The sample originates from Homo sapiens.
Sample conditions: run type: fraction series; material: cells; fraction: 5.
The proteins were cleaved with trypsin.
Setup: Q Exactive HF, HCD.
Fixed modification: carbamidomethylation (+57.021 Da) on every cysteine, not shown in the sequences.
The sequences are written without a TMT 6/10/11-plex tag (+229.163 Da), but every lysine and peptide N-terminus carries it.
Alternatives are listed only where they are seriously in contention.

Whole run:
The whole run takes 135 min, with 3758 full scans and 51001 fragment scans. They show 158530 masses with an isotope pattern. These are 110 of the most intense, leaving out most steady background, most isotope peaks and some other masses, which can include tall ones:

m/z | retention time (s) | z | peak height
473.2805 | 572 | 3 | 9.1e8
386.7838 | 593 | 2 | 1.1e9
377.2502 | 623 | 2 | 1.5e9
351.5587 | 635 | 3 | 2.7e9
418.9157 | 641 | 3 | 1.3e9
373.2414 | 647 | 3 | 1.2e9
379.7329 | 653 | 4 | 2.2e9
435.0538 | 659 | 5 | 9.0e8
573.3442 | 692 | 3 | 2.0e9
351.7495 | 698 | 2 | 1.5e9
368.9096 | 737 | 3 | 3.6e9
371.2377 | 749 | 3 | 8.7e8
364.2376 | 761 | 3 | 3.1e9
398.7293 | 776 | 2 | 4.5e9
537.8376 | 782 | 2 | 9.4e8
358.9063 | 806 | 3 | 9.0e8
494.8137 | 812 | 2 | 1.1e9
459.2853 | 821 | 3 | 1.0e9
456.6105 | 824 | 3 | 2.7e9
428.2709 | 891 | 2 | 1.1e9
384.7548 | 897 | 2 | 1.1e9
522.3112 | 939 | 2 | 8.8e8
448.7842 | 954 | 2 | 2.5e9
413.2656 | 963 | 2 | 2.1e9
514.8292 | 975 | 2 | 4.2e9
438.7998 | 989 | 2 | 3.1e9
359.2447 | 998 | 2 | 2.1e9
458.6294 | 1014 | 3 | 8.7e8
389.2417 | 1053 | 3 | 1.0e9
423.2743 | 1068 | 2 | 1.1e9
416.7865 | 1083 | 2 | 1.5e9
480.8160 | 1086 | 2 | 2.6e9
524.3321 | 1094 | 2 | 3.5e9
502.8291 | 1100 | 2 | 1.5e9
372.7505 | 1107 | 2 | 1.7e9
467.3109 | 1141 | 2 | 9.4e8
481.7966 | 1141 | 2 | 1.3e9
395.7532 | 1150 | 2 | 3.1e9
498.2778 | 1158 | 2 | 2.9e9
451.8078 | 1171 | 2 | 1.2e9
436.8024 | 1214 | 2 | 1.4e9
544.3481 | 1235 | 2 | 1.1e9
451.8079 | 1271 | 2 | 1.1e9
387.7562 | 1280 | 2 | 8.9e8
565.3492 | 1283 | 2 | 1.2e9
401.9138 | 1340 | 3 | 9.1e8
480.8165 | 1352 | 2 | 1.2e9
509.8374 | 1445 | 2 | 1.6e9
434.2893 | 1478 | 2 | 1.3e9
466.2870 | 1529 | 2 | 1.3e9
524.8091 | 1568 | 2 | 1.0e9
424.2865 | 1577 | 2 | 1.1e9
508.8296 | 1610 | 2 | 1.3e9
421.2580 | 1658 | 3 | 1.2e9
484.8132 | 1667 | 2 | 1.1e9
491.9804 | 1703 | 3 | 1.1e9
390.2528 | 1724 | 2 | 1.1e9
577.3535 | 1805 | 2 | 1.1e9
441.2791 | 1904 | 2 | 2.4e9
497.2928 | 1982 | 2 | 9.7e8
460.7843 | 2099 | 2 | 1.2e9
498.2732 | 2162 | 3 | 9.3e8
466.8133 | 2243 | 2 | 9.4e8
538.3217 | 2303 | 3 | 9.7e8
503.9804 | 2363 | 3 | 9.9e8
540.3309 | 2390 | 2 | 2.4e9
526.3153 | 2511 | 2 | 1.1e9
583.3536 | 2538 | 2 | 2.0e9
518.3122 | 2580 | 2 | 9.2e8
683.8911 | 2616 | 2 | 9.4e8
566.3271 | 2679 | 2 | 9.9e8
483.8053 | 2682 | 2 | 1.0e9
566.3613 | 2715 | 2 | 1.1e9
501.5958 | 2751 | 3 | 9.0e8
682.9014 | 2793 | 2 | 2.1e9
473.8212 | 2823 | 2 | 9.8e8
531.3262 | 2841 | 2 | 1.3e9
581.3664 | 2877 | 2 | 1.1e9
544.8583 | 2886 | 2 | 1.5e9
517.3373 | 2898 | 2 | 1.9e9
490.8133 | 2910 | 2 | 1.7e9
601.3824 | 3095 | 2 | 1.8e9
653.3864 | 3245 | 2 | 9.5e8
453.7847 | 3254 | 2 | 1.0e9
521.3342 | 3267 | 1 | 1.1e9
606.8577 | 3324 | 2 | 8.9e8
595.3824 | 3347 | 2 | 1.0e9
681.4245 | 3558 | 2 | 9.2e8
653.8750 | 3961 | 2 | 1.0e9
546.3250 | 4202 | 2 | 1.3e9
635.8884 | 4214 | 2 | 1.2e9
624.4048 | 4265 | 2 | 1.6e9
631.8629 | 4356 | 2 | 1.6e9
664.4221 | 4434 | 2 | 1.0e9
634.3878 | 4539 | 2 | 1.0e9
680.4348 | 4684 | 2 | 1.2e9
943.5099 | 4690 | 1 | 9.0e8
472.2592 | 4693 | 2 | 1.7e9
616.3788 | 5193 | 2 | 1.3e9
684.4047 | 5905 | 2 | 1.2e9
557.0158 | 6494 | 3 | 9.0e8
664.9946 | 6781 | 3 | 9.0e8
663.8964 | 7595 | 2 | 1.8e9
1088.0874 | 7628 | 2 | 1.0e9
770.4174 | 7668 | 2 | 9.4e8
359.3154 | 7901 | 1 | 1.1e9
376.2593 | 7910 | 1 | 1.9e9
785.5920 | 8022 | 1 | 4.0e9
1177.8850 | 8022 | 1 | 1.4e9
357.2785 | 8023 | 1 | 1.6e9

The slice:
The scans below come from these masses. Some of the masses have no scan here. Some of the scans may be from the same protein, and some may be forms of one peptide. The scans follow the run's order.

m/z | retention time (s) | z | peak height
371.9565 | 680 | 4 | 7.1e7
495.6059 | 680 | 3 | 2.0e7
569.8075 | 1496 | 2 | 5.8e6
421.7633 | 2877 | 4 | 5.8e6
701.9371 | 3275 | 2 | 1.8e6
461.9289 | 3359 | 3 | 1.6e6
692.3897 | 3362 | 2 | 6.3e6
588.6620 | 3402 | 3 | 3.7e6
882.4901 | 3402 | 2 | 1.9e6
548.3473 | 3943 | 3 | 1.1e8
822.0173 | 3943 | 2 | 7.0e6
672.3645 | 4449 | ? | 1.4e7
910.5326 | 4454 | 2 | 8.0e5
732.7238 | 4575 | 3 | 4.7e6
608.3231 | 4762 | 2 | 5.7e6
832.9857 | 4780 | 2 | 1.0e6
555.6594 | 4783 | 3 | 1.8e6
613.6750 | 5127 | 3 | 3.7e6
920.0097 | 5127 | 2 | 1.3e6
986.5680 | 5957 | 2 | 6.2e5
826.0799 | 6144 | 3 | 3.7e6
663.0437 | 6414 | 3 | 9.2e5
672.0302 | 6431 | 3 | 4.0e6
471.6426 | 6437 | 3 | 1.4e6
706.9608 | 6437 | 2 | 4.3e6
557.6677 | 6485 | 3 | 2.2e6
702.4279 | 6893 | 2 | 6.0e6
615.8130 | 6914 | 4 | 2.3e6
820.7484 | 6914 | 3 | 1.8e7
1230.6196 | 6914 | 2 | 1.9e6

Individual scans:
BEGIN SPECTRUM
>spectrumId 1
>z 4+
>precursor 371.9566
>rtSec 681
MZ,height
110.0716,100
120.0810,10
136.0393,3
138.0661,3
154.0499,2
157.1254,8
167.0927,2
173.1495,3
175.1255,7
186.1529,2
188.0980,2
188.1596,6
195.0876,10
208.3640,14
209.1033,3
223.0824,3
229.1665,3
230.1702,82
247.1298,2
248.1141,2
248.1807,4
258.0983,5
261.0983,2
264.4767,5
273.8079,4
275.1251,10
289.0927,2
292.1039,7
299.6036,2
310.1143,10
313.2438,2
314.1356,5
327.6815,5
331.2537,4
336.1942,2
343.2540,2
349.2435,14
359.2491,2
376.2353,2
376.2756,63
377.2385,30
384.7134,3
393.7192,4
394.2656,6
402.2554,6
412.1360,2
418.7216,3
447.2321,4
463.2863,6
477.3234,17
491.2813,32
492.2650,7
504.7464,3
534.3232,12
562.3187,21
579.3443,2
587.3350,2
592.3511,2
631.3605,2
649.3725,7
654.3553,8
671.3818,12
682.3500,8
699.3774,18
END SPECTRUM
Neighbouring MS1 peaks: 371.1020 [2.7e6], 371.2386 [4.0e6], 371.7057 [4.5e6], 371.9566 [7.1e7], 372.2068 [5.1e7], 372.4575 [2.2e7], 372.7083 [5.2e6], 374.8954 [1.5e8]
Candidate sequences: {"FNAHHGDTK": 0.99}
From: Diphosphomevalonate decarboxylase (MVD, P53602)
Labelled peaks:
110.07 imm(H)
230.17 intact tag
376.28 y1+
491.28 b2+
377.24 b1+
562.32 b3+
699.38 b4+
477.32 y2+
349.24 a1+
534.32 a3+
671.38 a4+
310.11 internal-HGD
120.08 imm(F)
275.13 internal-HH
195.09 internal-HG
682.35 b4-NH3+
649.37 y4+
463.29 a2+
393.72 y5++
447.23 b6++
384.71 y5-H2O++
418.72 b5++
209.10 internal-AH
504.75 b7++
359.25 y1-NH3+
631.36 y4-H2O+
247.13 internal-HH-CO
167.09 internal-HG-CO
592.35 y3+

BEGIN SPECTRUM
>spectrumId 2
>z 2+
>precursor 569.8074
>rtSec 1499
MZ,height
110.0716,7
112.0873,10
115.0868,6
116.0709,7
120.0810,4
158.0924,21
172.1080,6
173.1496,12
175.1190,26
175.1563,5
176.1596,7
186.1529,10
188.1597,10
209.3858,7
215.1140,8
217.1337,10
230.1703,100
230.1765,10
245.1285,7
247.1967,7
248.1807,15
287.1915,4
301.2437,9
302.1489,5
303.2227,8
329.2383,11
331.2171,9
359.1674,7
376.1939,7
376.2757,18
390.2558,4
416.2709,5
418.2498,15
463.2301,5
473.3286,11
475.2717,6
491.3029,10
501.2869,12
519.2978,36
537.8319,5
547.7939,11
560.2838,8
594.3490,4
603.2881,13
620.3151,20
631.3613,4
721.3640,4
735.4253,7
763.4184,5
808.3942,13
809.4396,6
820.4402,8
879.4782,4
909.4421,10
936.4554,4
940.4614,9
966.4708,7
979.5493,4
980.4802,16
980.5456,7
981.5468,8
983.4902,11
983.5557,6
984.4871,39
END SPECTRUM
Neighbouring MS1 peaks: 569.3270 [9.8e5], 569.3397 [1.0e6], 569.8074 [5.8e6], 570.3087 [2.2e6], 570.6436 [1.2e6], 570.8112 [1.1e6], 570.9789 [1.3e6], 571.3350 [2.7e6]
Candidate sequences: {"TSTPFGSGR": 0.99}
From: M-phase-specific PLK1-interacting protein (MPLKIP, Q8TAP9)
Labelled peaks:
230.17 intact tag
519.30 b3+
175.12 y1+
158.09 y1-NH3+
620.32 y6+
418.25 b2+
603.29 y6-NH3+
808.39 y8+
501.29 b3-H2O+
112.09 imm(R-NH3)
491.30 a3+
331.22 b1+
303.22 a1+
820.44 b6+
215.11 y2-NH3+
735.43 a5+
376.19 y4+
359.17 y4-NH3+
763.42 b5+
302.15 y3-NH3+
721.36 y7+
120.08 imm(F)
390.26 a2+

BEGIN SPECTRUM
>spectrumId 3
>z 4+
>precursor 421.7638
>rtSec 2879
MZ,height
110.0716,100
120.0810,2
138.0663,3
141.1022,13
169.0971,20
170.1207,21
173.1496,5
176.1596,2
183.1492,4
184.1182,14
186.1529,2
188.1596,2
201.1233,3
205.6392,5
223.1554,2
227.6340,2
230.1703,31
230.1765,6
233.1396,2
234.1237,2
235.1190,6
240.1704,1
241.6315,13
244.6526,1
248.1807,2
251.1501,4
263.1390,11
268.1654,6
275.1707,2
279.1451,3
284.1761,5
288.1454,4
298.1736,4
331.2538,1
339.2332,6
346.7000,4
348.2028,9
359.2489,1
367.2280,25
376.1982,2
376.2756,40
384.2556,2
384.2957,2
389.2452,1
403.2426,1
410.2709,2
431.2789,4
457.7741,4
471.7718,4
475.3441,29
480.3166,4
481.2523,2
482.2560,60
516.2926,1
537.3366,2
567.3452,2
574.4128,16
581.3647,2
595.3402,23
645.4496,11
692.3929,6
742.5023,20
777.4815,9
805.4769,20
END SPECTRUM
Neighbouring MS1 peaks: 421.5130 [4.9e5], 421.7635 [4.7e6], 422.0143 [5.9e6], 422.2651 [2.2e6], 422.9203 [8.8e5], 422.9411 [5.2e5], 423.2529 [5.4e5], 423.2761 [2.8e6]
Candidate sequences: {"HDLPLHPAVVK": 0.99}
From: Probable ATP-dependent RNA helicase DDX56 (DDX56, Q9NY93)
Labelled peaks:
110.07 imm(H)
482.26 b2+
376.28 y1+
230.17 intact tag
475.34 y2+
367.23 b1+
595.34 b3+
805.48 b5+
742.50 y5+
169.10 internal-PA
574.41 y3+
184.12 b1++
141.10 internal-PA-CO
241.63 b2++
645.45 y4+
348.20 internal-PLH
777.48 a5+
339.23 a1+
692.39 b4+
268.17 internal-PAV
235.12 internal-HP
346.70 b4++
251.15 internal-LH
298.17 b3++
471.77 b6++
567.35 a3+
223.16 internal-LH-CO
403.24 b5++
516.29 internal-PLHPA
359.25 y1-NH3+

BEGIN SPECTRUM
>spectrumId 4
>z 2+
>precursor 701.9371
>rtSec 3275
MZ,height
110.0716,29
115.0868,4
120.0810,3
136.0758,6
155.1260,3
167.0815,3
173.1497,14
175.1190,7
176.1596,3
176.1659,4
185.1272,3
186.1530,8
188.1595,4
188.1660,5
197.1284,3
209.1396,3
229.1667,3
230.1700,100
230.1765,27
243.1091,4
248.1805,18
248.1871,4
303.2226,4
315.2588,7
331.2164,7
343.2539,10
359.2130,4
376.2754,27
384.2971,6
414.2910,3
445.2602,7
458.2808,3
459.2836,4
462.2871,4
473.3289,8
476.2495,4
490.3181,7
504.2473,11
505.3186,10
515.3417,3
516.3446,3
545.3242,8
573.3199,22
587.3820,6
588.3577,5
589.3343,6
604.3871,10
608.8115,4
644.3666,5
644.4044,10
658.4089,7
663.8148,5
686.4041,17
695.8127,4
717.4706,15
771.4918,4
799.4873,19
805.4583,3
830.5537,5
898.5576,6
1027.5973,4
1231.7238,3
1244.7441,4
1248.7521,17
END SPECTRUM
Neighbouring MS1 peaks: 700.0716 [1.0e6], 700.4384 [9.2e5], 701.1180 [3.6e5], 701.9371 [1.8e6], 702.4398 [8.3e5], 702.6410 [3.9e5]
Candidate sequences: {"TQNILLDK": 0.99}
From: Serine/threonine-protein kinase Nek8 (NEK8, Q86SG6)
Labelled peaks:
230.17 intact tag
376.28 y1+
573.32 b3+
799.49 b5+
686.40 b4+
717.47 y4+
604.39 y3+
545.32 a3+
331.22 b1+
658.41 a4+
830.55 y5+
303.22 a1+
771.49 a5+
1027.60 b7+

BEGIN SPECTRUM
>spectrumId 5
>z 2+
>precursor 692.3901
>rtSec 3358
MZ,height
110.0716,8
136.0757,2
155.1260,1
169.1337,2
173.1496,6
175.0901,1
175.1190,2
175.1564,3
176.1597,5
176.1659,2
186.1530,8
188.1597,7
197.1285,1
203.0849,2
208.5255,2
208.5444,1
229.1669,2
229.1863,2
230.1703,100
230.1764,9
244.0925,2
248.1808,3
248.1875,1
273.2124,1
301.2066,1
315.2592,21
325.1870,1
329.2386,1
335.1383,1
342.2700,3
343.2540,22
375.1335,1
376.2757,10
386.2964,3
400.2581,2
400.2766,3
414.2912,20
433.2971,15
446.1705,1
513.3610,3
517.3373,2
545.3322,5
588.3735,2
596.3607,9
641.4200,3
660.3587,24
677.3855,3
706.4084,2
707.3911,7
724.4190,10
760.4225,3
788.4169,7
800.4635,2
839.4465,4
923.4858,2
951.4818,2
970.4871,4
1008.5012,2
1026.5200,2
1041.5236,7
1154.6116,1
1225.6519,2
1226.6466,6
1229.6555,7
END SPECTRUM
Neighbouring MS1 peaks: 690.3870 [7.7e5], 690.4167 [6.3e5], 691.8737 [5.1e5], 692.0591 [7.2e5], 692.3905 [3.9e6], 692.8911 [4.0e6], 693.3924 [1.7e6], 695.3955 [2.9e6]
Candidate sequences: {"IAMDQYGK": 0.99}
From: DnaJ homolog subfamily C member 13 (DNAJC13, O75165)
Labelled peaks:
230.17 intact tag
660.36 b4+
343.25 b1+
315.26 a1+
414.29 b2+
433.30 y2+
724.42 y4+
376.28 y1+
596.36 y3+
788.42 b5+
1041.52 y7+
707.39 y4-NH3+
545.33 b3+
839.45 y5+
970.49 y6+
386.30 a2+
760.42 a5+
951.48 b6+
136.08 imm(Y)
706.41 y4-H2O+
923.49 a6+
203.08 internal-AM
517.34 a3+
244.09 internal-DQ
1008.50 b7+
175.09 internal-AM-CO
375.13 internal-MDQ
446.17 internal-AMDQ

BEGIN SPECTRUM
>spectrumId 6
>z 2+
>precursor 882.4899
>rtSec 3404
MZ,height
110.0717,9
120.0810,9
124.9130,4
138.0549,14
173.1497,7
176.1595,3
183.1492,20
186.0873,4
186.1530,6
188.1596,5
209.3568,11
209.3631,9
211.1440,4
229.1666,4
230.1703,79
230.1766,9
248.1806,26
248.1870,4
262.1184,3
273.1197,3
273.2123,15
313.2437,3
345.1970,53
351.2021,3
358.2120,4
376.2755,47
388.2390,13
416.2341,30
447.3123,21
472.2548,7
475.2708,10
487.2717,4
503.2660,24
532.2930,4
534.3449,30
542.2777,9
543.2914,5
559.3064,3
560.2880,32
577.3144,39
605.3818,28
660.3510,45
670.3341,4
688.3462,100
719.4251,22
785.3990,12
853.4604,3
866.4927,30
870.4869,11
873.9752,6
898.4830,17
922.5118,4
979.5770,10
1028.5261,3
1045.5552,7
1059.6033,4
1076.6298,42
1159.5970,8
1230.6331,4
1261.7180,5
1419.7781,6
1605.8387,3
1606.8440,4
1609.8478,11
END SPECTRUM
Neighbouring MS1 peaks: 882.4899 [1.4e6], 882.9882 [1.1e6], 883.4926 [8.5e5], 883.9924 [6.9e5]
Candidate sequences: {"DASGQPIFNASAK": 0.99}
From: NF-kappa-B-repressing factor (NKRF, O15226)
Labelled peaks:
688.35 b5+
230.17 intact tag
345.20 b1+
376.28 y1+
660.35 a5+
1076.63 y8+
560.29 b4+
866.49 y6+
416.23 b2+
534.34 y3+
605.38 y4+
503.27 b3+
719.43 y5+
447.31 y2+
183.15 internal-PI-CO
898.48 b7+
388.24 a2+
785.40 b6+
870.49 a7+
475.27 a3+
979.58 y7+
120.08 imm(F)
542.28 b4-H2O+
1159.60 b9+
472.25 internal-PIFN
1045.56 b8+
1419.78 y12+
873.98 precursor-NH3++
543.29 internal-PIFNA
1261.72 y10+
670.33 b5-H2O+
532.29 a4+
1230.63 b10+
186.09 internal-GQ
358.21 internal-PIF
1059.60 y8-NH3+
211.14 internal-PI
273.12 internal-SGQ
1028.53 b8-NH3+
262.12 internal-FN

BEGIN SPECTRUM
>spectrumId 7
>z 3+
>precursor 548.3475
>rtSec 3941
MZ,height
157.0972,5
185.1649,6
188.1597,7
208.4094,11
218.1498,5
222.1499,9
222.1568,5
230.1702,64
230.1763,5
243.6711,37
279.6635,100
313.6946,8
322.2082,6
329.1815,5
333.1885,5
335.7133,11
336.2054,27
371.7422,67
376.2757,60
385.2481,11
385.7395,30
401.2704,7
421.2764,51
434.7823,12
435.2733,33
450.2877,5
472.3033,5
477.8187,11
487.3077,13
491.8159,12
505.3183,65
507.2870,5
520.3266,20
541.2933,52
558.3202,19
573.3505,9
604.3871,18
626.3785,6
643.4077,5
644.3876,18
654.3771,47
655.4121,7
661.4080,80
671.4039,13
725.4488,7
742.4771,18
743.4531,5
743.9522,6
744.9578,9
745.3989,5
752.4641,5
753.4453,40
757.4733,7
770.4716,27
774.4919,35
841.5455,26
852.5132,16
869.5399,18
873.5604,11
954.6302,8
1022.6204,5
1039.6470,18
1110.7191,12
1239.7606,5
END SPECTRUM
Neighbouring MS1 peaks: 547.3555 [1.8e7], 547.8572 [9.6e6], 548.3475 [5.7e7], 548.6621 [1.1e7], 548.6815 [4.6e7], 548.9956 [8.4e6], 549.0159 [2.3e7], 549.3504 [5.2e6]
Candidate sequences: {"GRDIVVLGVEK": 0.99}
From: Proteasome subunit alpha type-7 (PSMA7, O14818)
Labelled peaks:
279.66 b3++
661.41 y4+
505.32 y2+
230.17 intact tag
376.28 y1+
541.29 b3-NH3+
654.38 b4-NH3+
753.45 b5-NH3+
774.49 y5+
435.27 b6++
385.74 b5++
336.21 b4++
770.47 b5+
841.55 a6+
520.33 b8++
558.32 b3+
742.48 a5+
644.39 y4-NH3+
1039.65 b8+
869.54 b6+
604.39 y3+
852.51 b6-NH3+
487.31 y2-H2O+
671.40 b4+
491.82 b7++
873.56 y6+
222.15 b2++
643.41 a4+
752.46 b5-H2O+
1022.62 b8-NH3+
157.10 internal-GV

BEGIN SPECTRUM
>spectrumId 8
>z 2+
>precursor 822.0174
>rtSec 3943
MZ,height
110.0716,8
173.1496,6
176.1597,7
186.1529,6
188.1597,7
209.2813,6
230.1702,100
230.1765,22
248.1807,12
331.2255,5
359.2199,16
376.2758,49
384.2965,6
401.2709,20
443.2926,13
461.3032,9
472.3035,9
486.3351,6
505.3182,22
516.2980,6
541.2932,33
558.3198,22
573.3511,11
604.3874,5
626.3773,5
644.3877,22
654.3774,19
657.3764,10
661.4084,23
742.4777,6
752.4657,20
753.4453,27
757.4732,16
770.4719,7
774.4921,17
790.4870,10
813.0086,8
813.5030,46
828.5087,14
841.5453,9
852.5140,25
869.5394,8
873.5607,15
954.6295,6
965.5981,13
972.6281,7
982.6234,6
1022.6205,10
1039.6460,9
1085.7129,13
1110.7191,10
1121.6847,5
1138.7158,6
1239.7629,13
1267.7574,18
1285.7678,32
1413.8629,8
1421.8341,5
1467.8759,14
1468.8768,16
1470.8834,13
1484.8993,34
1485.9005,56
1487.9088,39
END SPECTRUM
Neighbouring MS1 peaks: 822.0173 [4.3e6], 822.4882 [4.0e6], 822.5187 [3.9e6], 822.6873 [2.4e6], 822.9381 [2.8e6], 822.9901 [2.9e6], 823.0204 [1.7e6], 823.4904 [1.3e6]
Same neutral mass as scan 7, at another charge and at about the same time. The peaks in common include that scan's b6+, b8+, y1+, y2+, y3+, y4+, y5+ and y6+.
Candidate sequences: {"GRDIVVLGVEK": 0.99}
From: Proteasome subunit alpha type-7 (PSMA7, O14818)
Labelled peaks:
230.17 intact tag
376.28 y1+
813.50 precursor-NH3++
541.29 b3-NH3+
753.45 b5-NH3+
852.51 b6-NH3+
661.41 y4+
558.32 b3+
644.39 y4-NH3+
505.32 y2+
752.47 b5-H2O+
654.38 b4-NH3+
1267.76 b10+
774.49 y5+
873.56 y6+
1239.76 a10+
965.60 b7-NH3+
443.29 b2+
1085.71 y8+
1110.72 a9+
1022.62 b8-NH3+
841.55 a6+
1039.65 b8+
813.01 precursor-H2O++
869.54 b6+
972.63 y7+
770.47 b5+
742.48 a5+
1138.72 b9+
982.62 b7+
954.63 a7+
1121.68 b9-NH3+
604.39 y3+

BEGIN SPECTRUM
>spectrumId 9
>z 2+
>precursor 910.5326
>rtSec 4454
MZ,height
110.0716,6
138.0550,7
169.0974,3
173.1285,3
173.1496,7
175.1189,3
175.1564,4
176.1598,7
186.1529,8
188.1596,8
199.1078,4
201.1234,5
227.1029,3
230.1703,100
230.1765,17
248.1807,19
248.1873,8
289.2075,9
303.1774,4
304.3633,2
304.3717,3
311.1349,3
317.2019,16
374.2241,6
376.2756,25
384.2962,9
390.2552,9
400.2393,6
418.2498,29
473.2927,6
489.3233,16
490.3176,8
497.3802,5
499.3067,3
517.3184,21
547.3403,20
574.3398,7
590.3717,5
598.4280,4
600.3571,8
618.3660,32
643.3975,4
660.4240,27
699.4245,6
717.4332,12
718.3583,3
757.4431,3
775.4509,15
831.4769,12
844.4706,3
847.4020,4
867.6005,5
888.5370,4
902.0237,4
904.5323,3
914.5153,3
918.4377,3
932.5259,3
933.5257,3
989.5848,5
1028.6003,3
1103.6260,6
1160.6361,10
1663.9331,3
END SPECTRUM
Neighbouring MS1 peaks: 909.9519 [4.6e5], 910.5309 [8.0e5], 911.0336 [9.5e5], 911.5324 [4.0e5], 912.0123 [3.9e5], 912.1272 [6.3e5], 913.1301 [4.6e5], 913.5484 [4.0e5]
Candidate sequences: {"STVTVNTIDLGNK": 0.99}
From: Inositol 1,4,5-trisphosphate-gated calcium channel ITPR2 (ITPR2, Q14571)
Labelled peaks:
230.17 intact tag
618.37 b4+
418.25 b2+
660.42 y4+
376.28 y1+
517.32 b3+
547.34 y3+
317.20 b1+
489.32 a3+
775.45 y5+
831.48 b6+
717.43 b5+
1160.64 b9+
390.26 a2+
289.21 a1+
490.32 y2+
600.36 b4-H2O+
473.29 y2-NH3+
1103.63 y8+
400.24 b2-H2O+
699.42 b5-H2O+
989.58 y7+
201.12 internal-TV
590.37 a4+
902.02 precursor-NH3++
643.40 y4-NH3+
888.54 y6+
904.53 a7+
173.13 internal-TV-CO
914.52 b7-H2O+
499.31 b3-H2O+
933.53 b7+ isotope
757.44 y5-H2O+
932.53 b7+

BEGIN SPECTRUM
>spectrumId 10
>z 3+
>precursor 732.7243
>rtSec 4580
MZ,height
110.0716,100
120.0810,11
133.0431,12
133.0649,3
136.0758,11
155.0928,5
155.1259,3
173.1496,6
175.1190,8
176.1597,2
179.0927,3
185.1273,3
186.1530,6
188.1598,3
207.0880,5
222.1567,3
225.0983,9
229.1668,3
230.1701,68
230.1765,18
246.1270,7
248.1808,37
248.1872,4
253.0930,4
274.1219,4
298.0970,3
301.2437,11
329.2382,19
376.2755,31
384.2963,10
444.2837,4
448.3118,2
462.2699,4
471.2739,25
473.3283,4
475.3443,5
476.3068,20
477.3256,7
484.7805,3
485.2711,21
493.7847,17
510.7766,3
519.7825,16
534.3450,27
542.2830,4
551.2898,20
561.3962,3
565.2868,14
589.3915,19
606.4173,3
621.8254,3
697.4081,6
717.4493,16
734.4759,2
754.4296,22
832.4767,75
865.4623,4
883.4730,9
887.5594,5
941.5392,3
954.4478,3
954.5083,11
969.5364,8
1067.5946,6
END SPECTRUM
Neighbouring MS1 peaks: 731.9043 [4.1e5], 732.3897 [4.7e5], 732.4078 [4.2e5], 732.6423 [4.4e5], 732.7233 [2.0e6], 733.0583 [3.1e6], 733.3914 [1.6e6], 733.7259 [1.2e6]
Candidate sequences: {"VFLQDHCLAEGYGTK": 0.99}
From: NF-kappa-B-repressing factor (NKRF, O15226)
Labelled peaks:
110.07 imm(H)
832.48 b5+
230.17 intact tag
376.28 y1+
534.35 y3+
754.43 y5+
485.27 b6++
476.31 b2+
589.39 b3+
329.24 b1+
717.45 b4+
565.29 b7++
133.04 imm(C(cam))
954.51 y7+
136.08 imm(Y)
120.08 imm(F)
301.24 a1+
883.47 y6+
225.10 internal-DH-CO
969.54 b6+
246.13 internal-CL-CO
477.33 y2+
1067.59 y8+
697.41 y4+
253.09 internal-DH
865.46 y6-H2O+
274.12 internal-CL
941.54 a6+
298.10 internal-HC
621.83 b8++
561.40 a3+
185.13 internal-LA
448.31 a2+

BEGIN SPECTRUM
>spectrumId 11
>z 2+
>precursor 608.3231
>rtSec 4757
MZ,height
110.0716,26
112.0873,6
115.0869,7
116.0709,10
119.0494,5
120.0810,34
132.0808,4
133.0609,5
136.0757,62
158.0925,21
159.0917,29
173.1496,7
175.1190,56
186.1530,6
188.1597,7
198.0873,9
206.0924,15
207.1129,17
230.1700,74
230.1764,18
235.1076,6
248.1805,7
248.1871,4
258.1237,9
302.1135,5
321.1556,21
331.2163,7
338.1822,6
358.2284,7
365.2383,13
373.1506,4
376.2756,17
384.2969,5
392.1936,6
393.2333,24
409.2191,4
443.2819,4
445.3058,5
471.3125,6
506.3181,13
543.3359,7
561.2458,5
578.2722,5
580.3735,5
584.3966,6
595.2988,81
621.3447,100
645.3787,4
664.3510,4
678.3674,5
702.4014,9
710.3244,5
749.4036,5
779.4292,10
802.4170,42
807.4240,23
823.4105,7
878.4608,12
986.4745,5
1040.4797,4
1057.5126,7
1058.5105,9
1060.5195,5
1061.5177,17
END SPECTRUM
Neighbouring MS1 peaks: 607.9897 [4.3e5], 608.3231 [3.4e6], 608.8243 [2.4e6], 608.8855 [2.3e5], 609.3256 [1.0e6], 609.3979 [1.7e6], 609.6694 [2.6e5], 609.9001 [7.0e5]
Candidate sequences: {"YLDWAYR": 0.99}
From: U3 small nucleolar RNA-associated protein 6 homolog (UTP6, Q9NYH9)
Labelled peaks:
621.34 b3+
595.30 y4+
230.17 intact tag
136.08 imm(Y)
175.12 y1+
159.09 imm(W)
393.23 b1+
807.42 b4+
321.16 y2-NH3+
158.09 y1-NH3+
207.11 internal-AY-CO
365.24 a1+
506.32 b2+
878.46 b5+
779.43 a4+
258.12 internal-WA
823.41 y6+
392.19 y3-NH3+
338.18 y2+
235.11 internal-AY
112.09 imm(R-NH3)
578.27 y4-NH3+
710.32 y5+
302.11 internal-DW
373.15 internal-DWA
409.22 y3+

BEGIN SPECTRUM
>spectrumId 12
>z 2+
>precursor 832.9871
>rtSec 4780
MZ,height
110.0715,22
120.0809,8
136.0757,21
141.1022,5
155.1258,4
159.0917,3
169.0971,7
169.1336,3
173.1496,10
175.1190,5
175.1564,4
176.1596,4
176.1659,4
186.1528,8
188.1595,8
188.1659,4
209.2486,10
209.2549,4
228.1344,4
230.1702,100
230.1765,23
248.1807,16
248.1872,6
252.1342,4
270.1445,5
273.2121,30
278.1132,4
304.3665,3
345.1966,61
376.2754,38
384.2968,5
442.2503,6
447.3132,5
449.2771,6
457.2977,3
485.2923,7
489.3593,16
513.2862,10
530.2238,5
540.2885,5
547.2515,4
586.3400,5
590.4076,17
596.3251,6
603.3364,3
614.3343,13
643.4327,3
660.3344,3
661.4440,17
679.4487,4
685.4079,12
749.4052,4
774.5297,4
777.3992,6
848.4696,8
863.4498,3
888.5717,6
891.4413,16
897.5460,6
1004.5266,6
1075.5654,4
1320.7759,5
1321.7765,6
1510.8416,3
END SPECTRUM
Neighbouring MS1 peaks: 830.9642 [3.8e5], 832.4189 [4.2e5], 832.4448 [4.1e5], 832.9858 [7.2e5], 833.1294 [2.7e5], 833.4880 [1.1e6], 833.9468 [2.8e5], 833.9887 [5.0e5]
Candidate sequences: {"DPATYNIATLK": 0.99}
From: DnaJ homolog subfamily C member 13 (DNAJC13, O75165)
Labelled peaks:
230.17 intact tag
345.20 b1+
376.28 y1+
136.08 imm(Y)
590.41 y3+
661.44 y4+
489.36 y2+
891.44 b6+
614.33 b4+
513.29 b3+
485.29 a3+
777.40 b5+
1004.53 b7+
1321.78 y10+ isotope
596.33 b4-H2O+
888.57 y6+
442.25 b2+
270.14 internal-PAT
586.34 a4+
1320.78 y10+
774.53 y5+
1075.57 b8+
252.13 internal-PAT-H2O
547.25 internal-PATYN
749.41 a5+
660.33 internal-PATYNI
863.45 a6+
643.43 y4-H2O+

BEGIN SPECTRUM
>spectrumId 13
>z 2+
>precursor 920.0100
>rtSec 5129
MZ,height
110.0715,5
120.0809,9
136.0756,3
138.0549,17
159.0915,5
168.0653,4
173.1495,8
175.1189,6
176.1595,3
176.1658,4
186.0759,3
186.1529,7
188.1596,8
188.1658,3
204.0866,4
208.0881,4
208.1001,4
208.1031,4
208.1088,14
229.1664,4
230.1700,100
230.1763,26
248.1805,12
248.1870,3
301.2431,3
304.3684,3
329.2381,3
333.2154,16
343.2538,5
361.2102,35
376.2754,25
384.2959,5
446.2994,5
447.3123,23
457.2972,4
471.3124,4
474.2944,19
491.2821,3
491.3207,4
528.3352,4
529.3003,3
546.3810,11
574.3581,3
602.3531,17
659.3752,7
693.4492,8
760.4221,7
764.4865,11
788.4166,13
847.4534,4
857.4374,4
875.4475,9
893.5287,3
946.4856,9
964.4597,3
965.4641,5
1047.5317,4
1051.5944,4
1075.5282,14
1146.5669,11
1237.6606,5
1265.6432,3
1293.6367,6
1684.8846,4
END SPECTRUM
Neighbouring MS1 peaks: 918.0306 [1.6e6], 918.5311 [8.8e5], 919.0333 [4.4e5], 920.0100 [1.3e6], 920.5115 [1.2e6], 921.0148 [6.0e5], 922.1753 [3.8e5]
Candidate sequences: {"MLQGESAEAFVAK": 0.99}
From: U3 small nucleolar RNA-associated protein 6 homolog (UTP6, Q9NYH9)
Labelled peaks:
230.17 intact tag
361.21 b1+
376.28 y1+
447.31 y2+
474.29 b2+
602.35 b3+
333.22 a1+
1075.53 b8+
788.42 b5+
1146.57 b9+
546.38 y3+
764.49 y5+
875.45 b6+
120.08 imm(F)
946.49 b7+
693.45 y4+
659.38 b4+
760.42 a5+
1293.64 b10+
446.30 a2+
1237.66 y10+
1051.59 y8+
1047.53 a8+
857.44 b6-H2O+
847.45 a6+
574.36 a3+
1265.64 a10+
893.53 y6+

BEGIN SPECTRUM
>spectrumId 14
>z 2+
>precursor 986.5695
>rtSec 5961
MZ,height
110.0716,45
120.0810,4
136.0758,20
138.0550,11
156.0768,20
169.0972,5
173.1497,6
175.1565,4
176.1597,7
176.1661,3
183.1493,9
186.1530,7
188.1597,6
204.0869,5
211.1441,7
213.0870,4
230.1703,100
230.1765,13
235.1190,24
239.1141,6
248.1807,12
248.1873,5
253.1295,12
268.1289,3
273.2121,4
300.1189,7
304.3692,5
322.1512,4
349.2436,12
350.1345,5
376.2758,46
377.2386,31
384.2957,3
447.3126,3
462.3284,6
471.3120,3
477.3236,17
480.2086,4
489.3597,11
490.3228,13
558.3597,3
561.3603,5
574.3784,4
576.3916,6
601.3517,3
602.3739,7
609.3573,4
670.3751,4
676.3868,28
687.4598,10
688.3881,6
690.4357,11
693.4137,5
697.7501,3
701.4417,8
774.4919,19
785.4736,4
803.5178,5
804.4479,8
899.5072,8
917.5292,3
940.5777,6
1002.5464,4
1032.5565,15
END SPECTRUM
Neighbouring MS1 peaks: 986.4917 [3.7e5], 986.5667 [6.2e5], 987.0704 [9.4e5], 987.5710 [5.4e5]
Candidate sequences: {"FIADQLDHLNVTK": 0.99}
From: Large ribosomal subunit protein mL63 (MRPL57, Q9BQC6)
Labelled peaks:
230.17 intact tag
376.28 y1+
110.07 imm(H)
377.24 b1+
676.39 b4+
477.32 y2+
1032.56 b7+
490.32 b2+
349.24 a1+
690.44 y4+
804.45 b5+
940.58 y6+
576.39 y3+
462.33 a2+
561.36 b3+
803.52 y5+
120.08 imm(F)
917.53 b6+

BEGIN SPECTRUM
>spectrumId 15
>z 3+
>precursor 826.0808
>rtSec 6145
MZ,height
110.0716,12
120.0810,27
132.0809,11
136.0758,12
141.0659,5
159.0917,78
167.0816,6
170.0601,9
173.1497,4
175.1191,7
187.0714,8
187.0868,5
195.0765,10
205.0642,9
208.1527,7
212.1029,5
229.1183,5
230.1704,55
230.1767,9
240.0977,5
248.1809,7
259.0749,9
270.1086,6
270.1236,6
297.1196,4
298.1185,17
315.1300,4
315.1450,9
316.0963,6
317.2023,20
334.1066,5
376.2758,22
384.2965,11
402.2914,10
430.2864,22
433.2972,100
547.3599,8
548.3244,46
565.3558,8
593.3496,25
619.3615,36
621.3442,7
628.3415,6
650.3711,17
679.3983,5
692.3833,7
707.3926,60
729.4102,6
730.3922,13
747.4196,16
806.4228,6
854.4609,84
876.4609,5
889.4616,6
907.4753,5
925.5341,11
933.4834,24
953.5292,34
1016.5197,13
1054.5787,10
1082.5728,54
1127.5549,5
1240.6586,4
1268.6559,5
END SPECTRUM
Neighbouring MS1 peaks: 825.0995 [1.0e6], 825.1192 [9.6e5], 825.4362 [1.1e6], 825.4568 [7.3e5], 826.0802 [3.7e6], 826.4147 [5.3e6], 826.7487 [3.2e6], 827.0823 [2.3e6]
Candidate sequences: {"SLYGGFVEWQM(ox)GEQADGK": 0.99}
From: Diphosphomevalonate decarboxylase (MVD, P53602)
Labelled peaks:
433.30 y2+
854.46 b6+
159.09 imm(W)
707.39 b5+
230.17 intact tag
1082.57 b8+
548.32 y3+
619.36 y4+
953.53 b7+
120.08 imm(F)
593.35 b3+
933.48 y7+
430.29 b2+
376.28 y1+
317.20 b1+
650.37 b4+
747.42 y5+
730.39 y5-NH3+
1016.52 y8-CH4SO+
136.08 imm(Y)
925.53 a7+
402.29 a2+
1054.58 a8+
205.06 internal-M(ox)G
315.15 internal-WQ
187.07 internal-GE
565.36 a3+
316.10 internal-M(ox)GE-H2O
729.41 y5-H2O+
334.11 internal-M(ox)GE
876.46 y6+
679.40 a5+
1268.66 b9+
229.12 internal-VE
1240.66 a9+
297.12 internal-GEQ-H2O
315.13 internal-GEQ

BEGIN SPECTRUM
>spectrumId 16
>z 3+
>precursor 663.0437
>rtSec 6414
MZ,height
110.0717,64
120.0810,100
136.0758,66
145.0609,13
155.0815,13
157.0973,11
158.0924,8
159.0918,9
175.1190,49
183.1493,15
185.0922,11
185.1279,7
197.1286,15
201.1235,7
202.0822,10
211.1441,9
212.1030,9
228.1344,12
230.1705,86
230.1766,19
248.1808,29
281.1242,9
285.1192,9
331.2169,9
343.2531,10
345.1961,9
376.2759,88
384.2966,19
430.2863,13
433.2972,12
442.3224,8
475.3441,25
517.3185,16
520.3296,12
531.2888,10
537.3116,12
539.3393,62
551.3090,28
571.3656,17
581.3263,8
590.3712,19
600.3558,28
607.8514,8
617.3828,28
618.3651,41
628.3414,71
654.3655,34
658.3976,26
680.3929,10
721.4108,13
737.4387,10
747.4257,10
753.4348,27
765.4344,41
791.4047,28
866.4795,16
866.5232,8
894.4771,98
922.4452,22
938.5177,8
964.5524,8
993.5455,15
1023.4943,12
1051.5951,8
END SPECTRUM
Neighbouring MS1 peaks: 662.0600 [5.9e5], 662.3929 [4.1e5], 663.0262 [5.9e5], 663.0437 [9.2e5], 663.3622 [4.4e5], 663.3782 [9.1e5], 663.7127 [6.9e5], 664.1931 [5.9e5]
Candidate sequences: {"TVSTFEVQIVDYK": 0.99}
From: EGF domain-specific O-linked N-acetylglucosamine transferase (EOGT, Q5NDL2)
Labelled peaks:
120.08 imm(F)
894.48 b6+
376.28 y1+
230.17 intact tag
136.08 imm(Y)
539.34 y2+
765.43 b5+
618.37 b4+
654.37 y3+
600.36 b4-H2O+
753.43 y4+
590.37 a4+
517.32 b3+
866.48 a6+
993.55 b7+
430.29 b2+
228.13 internal-VQ
747.43 b5-H2O+
737.44 a5+
331.22 b1+
866.52 y5+

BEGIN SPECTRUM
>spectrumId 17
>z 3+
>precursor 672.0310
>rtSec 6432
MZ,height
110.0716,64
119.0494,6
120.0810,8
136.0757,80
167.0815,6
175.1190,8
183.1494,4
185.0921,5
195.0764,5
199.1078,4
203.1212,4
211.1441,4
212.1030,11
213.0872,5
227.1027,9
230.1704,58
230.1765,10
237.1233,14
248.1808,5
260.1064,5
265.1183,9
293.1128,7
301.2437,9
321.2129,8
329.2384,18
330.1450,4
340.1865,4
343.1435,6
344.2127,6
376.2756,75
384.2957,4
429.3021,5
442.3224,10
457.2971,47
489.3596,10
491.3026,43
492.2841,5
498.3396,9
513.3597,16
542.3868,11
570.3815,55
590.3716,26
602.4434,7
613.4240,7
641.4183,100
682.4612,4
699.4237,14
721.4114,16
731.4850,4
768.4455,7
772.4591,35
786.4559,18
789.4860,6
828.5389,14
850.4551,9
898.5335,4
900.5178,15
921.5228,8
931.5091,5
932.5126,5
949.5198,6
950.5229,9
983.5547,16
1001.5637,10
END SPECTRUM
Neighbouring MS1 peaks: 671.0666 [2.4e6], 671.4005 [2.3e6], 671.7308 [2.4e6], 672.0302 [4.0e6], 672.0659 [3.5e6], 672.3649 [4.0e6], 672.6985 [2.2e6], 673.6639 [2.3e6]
Candidate sequences: {"VQLAMQTYEMVDK": 0.99}
From: Inhibitor of growth protein 4 (ING4, Q9UNL4) (or a close relative)
Labelled peaks:
641.42 b4+
136.08 imm(Y)
376.28 y1+
230.17 intact tag
570.38 b3+
457.30 b2+
491.30 y2+
772.46 b5+
590.37 y3+
329.24 b1+
721.41 y4+
983.55 b7-H2O+
900.52 b6+
237.12 internal-TY-CO
542.39 a3+
1001.56 b7+
265.12 internal-TY
850.46 y5+
301.24 a1+
293.11 internal-YE
613.42 a4+
429.30 a2+
260.11 internal-MQ
Probably co-isolated: NLLESYHVPELIK (3+, m/z 671.73): y2+ 489.36, y3+ 602.44, b4+ 699.42, y4+ 731.49, b5+ 786.46, y5+ 828.54, b6+ 949.52

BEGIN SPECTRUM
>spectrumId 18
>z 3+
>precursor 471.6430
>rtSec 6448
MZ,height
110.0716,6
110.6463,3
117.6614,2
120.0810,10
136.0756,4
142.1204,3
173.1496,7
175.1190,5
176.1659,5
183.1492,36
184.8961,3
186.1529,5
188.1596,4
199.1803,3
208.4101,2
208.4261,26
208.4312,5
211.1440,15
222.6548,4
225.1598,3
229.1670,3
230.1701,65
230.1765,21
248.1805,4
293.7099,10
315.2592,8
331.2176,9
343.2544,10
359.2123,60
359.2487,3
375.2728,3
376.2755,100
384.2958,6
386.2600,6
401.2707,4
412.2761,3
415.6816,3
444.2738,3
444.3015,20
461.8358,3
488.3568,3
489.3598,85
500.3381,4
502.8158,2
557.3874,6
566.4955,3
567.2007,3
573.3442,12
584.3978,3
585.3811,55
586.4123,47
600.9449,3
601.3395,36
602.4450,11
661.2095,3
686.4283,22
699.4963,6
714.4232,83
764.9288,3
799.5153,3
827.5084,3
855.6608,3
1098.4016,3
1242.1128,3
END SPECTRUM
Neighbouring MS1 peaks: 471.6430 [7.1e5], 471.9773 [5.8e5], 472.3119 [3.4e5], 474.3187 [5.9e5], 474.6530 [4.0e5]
Candidate sequences: {"EIIELPLK": 0.98}
From: ATPase family gene 2 protein homolog A (AFG2A, Q8NB90)
Labelled peaks:
376.28 y1+
489.36 y2+
714.42 b4+
230.17 intact tag
359.21 b1+
585.38 b3+
586.41 y3+
183.15 internal-LP-CO
686.43 a4+
444.30 a2+
211.14 internal-LP
293.71 y3++
331.22 a1+
557.39 a3+
699.50 y4+
359.25 y1-NH3+
799.52 a5+
827.51 b5+

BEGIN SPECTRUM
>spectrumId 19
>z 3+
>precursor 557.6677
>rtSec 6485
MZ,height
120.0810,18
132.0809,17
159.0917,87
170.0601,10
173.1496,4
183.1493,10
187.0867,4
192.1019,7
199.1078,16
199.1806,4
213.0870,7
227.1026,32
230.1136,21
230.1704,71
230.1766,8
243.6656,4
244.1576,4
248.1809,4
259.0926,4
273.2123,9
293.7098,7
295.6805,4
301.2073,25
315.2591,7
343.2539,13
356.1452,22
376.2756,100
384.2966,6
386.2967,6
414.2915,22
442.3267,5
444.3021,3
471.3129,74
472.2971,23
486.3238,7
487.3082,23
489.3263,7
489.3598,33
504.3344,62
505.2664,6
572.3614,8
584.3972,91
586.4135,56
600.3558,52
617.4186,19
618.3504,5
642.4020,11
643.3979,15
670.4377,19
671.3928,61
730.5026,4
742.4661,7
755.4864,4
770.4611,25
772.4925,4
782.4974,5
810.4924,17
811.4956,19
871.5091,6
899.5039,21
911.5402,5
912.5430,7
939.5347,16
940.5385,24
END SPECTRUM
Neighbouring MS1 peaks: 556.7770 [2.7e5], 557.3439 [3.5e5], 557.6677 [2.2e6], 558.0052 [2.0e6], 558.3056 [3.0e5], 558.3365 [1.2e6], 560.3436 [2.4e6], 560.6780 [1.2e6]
Candidate sequences: {"LEQAVEWPLK": 0.99}
From: ATPase family gene 2 protein homolog A (AFG2A, Q8NB90)
Labelled peaks:
376.28 y1+
159.09 imm(W)
230.17 intact tag
671.39 b4+
586.41 y3+
600.36 b3+
489.36 y2+
770.46 b5+
472.30 b2+
899.50 b6+
643.40 a4+
343.25 b1+
572.36 a3+
742.47 a5+
315.26 a1+
293.71 y3++
871.51 a6+
772.49 y4+
444.30 a2+
Probably co-isolated: AIGLPEELIQK (3+, m/z 557.02): b2+ 414.29, b3+ 471.31, y2+ 504.33, b4+ 584.40, y3+ 617.42, y4+ 730.50, b6+ 810.49, b7+ 939.53

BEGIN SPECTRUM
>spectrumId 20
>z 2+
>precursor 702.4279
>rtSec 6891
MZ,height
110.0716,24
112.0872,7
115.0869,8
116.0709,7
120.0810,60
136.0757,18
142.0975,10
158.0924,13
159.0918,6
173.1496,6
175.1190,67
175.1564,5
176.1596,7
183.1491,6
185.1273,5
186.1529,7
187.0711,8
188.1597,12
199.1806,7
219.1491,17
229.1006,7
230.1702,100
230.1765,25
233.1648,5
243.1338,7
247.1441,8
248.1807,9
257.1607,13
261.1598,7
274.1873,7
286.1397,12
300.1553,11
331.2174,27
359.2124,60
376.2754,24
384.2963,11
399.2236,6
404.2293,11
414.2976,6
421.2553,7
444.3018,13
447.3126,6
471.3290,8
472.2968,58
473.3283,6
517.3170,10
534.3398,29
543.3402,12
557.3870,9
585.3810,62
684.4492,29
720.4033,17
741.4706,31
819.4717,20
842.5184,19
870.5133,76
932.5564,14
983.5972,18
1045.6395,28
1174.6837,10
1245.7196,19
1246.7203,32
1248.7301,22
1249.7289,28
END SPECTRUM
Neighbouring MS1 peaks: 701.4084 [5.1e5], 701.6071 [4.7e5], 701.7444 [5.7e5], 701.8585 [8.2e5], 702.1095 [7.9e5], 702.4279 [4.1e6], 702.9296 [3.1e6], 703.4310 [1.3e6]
Candidate sequences: {"ELIVGEIFVR": 0.99}
From: DnaJ homolog subfamily C member 13 (DNAJC13, O75165)
Labelled peaks:
230.17 intact tag
870.51 b6+
175.12 y1+
585.38 b3+
120.08 imm(F)
359.21 b1+
472.30 b2+
741.47 b5+
684.45 b4+
534.34 y4+
1045.64 y9+
331.22 a1+
819.47 y7+
842.52 a6+
983.60 b7+
219.15 internal-FV-CO
720.40 y6+
932.56 y8+
444.30 a2+
158.09 y1-NH3+
257.16 y2-NH3+
286.14 internal-VGE
404.23 y3-NH3+
300.16 internal-GEI
517.32 y4-NH3+
557.39 a3+
247.14 internal-FV
187.07 internal-GE
261.16 internal-IF
274.19 y2+
243.13 internal-EI
421.26 y3+
112.09 imm(R-NH3)
399.22 internal-IVGE
233.16 internal-IF-CO

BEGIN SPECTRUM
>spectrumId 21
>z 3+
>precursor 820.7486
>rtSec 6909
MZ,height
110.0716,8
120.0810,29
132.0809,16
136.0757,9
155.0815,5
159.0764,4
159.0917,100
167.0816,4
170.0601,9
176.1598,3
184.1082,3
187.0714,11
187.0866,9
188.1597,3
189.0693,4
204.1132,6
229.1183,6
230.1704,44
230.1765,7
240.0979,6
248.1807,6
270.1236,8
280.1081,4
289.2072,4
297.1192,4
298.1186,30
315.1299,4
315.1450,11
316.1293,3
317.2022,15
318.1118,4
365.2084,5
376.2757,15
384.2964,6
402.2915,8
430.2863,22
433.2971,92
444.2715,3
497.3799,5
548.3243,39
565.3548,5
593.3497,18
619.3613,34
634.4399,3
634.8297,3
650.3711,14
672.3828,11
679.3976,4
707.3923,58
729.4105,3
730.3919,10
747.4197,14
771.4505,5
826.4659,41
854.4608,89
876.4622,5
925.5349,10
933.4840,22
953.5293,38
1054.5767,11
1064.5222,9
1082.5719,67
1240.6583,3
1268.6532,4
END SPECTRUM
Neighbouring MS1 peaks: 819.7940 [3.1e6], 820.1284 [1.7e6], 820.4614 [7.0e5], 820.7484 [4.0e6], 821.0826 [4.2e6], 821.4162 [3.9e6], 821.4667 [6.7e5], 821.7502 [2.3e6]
Against scan 15, the neutral mass is about 16.00 Da lighter. The peaks in common include that scan's b9+, y1+, y2+, y3+, y4+, y5+, y6+ and y7+.
Candidate sequences: {"SLYGGFVEWQMGEQADGK": 0.99}
From: Diphosphomevalonate decarboxylase (MVD, P53602)
Labelled peaks:
159.09 imm(W)
433.30 y2+
854.46 b6+
1082.57 b8+
707.39 b5+
230.17 intact tag
826.47 a6+
548.32 y3+
953.53 b7+
619.36 y4+
298.12 internal-EW-H2O
120.08 imm(F)
933.48 y7+
430.29 b2+
593.35 b3+
376.28 y1+
317.20 b1+
650.37 b4+
747.42 y5+
315.15 internal-WQ
1054.58 a8+
187.07 internal-GE
730.39 y5-NH3+
925.53 a7+
136.08 imm(Y)
1064.52 y8+
402.29 a2+
229.12 internal-VE
876.46 y6+
565.35 a3+
365.21 y5-H2O++
159.08 internal-GE-CO
318.11 internal-MGE
297.12 internal-GEQ-H2O
315.13 internal-GEQ
1268.65 b9+
189.07 internal-MG
289.21 a1+
679.40 a5+
1240.66 a9+
729.41 y5-H2O+
316.13 internal-EW

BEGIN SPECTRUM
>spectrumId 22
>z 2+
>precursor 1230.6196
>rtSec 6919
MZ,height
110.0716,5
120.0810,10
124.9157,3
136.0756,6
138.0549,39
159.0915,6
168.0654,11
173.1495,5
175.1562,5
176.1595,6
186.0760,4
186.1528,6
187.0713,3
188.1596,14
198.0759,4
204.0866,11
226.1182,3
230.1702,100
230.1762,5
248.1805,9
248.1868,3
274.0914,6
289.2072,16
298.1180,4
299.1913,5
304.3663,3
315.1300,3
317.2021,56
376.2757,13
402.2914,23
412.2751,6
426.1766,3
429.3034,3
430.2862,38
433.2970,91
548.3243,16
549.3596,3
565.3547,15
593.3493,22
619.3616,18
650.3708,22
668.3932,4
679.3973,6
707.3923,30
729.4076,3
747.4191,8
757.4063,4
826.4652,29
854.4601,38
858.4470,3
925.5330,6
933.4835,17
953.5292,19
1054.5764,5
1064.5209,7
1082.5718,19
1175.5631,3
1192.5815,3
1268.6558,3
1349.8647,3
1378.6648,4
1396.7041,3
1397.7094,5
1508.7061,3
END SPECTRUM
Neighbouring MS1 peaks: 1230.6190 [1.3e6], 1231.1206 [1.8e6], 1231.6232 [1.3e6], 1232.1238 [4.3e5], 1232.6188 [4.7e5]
Same neutral mass as scan 21, at another charge and at about the same time. The peaks in common include scan 21's b9+, y1+, y2+, y3+, y4+, y5+, y7+ and y8+.
Candidate sequences: {"SLYGGFVEWQMGEQADGK": 0.99}
From: Diphosphomevalonate decarboxylase (MVD, P53602)
Labelled peaks:
230.17 intact tag
433.30 y2+
317.20 b1+
430.29 b2+
854.46 b6+
707.39 b5+
826.47 a6+
402.29 a2+
593.35 b3+
650.37 b4+
953.53 b7+
1082.57 b8+
619.36 y4+
933.48 y7+
548.32 y3+
289.21 a1+
565.35 a3+
376.28 y1+
120.08 imm(F)
747.42 y5+
1064.52 y8+
925.53 a7+
136.08 imm(Y)
679.40 a5+
412.28 b2-H2O+
159.09 imm(W)
1054.58 a8+
1397.71 b10+ isotope
1378.66 y10+
1192.58 y9+
1175.56 y9-NH3+
1396.70 b10+
187.07 internal-GE
1268.66 b9+
729.41 y5-H2O+
315.13 internal-GEQ
858.45 y6-H2O+

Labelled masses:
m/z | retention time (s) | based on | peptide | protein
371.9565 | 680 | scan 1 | FNAHHGDTK | MVD
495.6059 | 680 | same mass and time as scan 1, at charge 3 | FNAHHGDTK | MVD
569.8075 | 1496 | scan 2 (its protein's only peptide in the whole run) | TSTPFGSGR | MPLKIP (rests on one peptide)
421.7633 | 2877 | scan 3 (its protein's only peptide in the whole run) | HDLPLHPAVVK | DDX56 (rests on one peptide)
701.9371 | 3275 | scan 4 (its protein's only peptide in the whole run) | TQNILLDK | NEK8 (rests on one peptide)
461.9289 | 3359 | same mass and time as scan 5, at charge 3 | IAMDQYGK | DNAJC13
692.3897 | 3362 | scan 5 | IAMDQYGK | DNAJC13
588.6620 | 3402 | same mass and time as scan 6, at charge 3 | DASGQPIFNASAK | NKRF
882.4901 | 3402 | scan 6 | DASGQPIFNASAK | NKRF
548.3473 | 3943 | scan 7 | GRDIVVLGVEK | PSMA7
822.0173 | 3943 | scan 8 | GRDIVVLGVEK | PSMA7
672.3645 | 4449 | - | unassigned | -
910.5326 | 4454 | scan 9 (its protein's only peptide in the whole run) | STVTVNTIDLGNK | ITPR2 (rests on one peptide)
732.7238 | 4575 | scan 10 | VFLQDHCLAEGYGTK | NKRF
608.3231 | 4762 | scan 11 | YLDWAYR | UTP6
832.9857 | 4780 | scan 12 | DPATYNIATLK | DNAJC13
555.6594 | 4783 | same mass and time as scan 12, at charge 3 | DPATYNIATLK | DNAJC13
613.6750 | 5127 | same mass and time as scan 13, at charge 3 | MLQGESAEAFVAK | UTP6
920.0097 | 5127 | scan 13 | MLQGESAEAFVAK | UTP6
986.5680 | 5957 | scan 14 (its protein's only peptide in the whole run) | FIADQLDHLNVTK | MRPL57 (rests on one peptide)
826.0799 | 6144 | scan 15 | SLYGGFVEWQM(ox)GEQADGK | MVD
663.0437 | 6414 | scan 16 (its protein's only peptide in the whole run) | TVSTFEVQIVDYK | EOGT (rests on one peptide)
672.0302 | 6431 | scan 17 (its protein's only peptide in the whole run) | VQLAMQTYEMVDK | ING4 (or a close relative) (rests on one peptide)
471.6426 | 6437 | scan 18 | EIIELPLK | AFG2A
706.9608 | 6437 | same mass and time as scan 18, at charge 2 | EIIELPLK | AFG2A
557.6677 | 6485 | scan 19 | LEQAVEWPLK | AFG2A
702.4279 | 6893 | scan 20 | ELIVGEIFVR | DNAJC13
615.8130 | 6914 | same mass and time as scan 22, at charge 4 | SLYGGFVEWQMGEQADGK | MVD
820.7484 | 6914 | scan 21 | SLYGGFVEWQMGEQADGK | MVD
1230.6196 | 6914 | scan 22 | SLYGGFVEWQMGEQADGK | MVD

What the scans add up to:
- Scans 1, 15, 21 and 22: 2 peptides of Diphosphomevalonate decarboxylase (MVD, P53602). These scans cover residues 162-179 and 291-299 of its 400 residues.
- Scans 5, 12 and 20: 3 peptides of DnaJ homolog subfamily C member 13 (DNAJC13, O75165). These scans cover residues 266-276, 686-693 and 1685-1694 of its 2243 residues.
- Scans 6 and 10: 2 peptides of NF-kappa-B-repressing factor (NKRF, O15226). These scans cover residues 323-335 and 380-394 of its 690 residues.
- Scans 11 and 13: 2 peptides of U3 small nucleolar RNA-associated protein 6 homolog (UTP6, Q9NYH9). These scans cover residues 480-486 and 576-588 of its 597 residues.
- Scans 18 and 19: 2 peptides of ATPase family gene 2 protein homolog A (AFG2A, Q8NB90). These scans cover residues 367-374 and 639-648 of its 893 residues.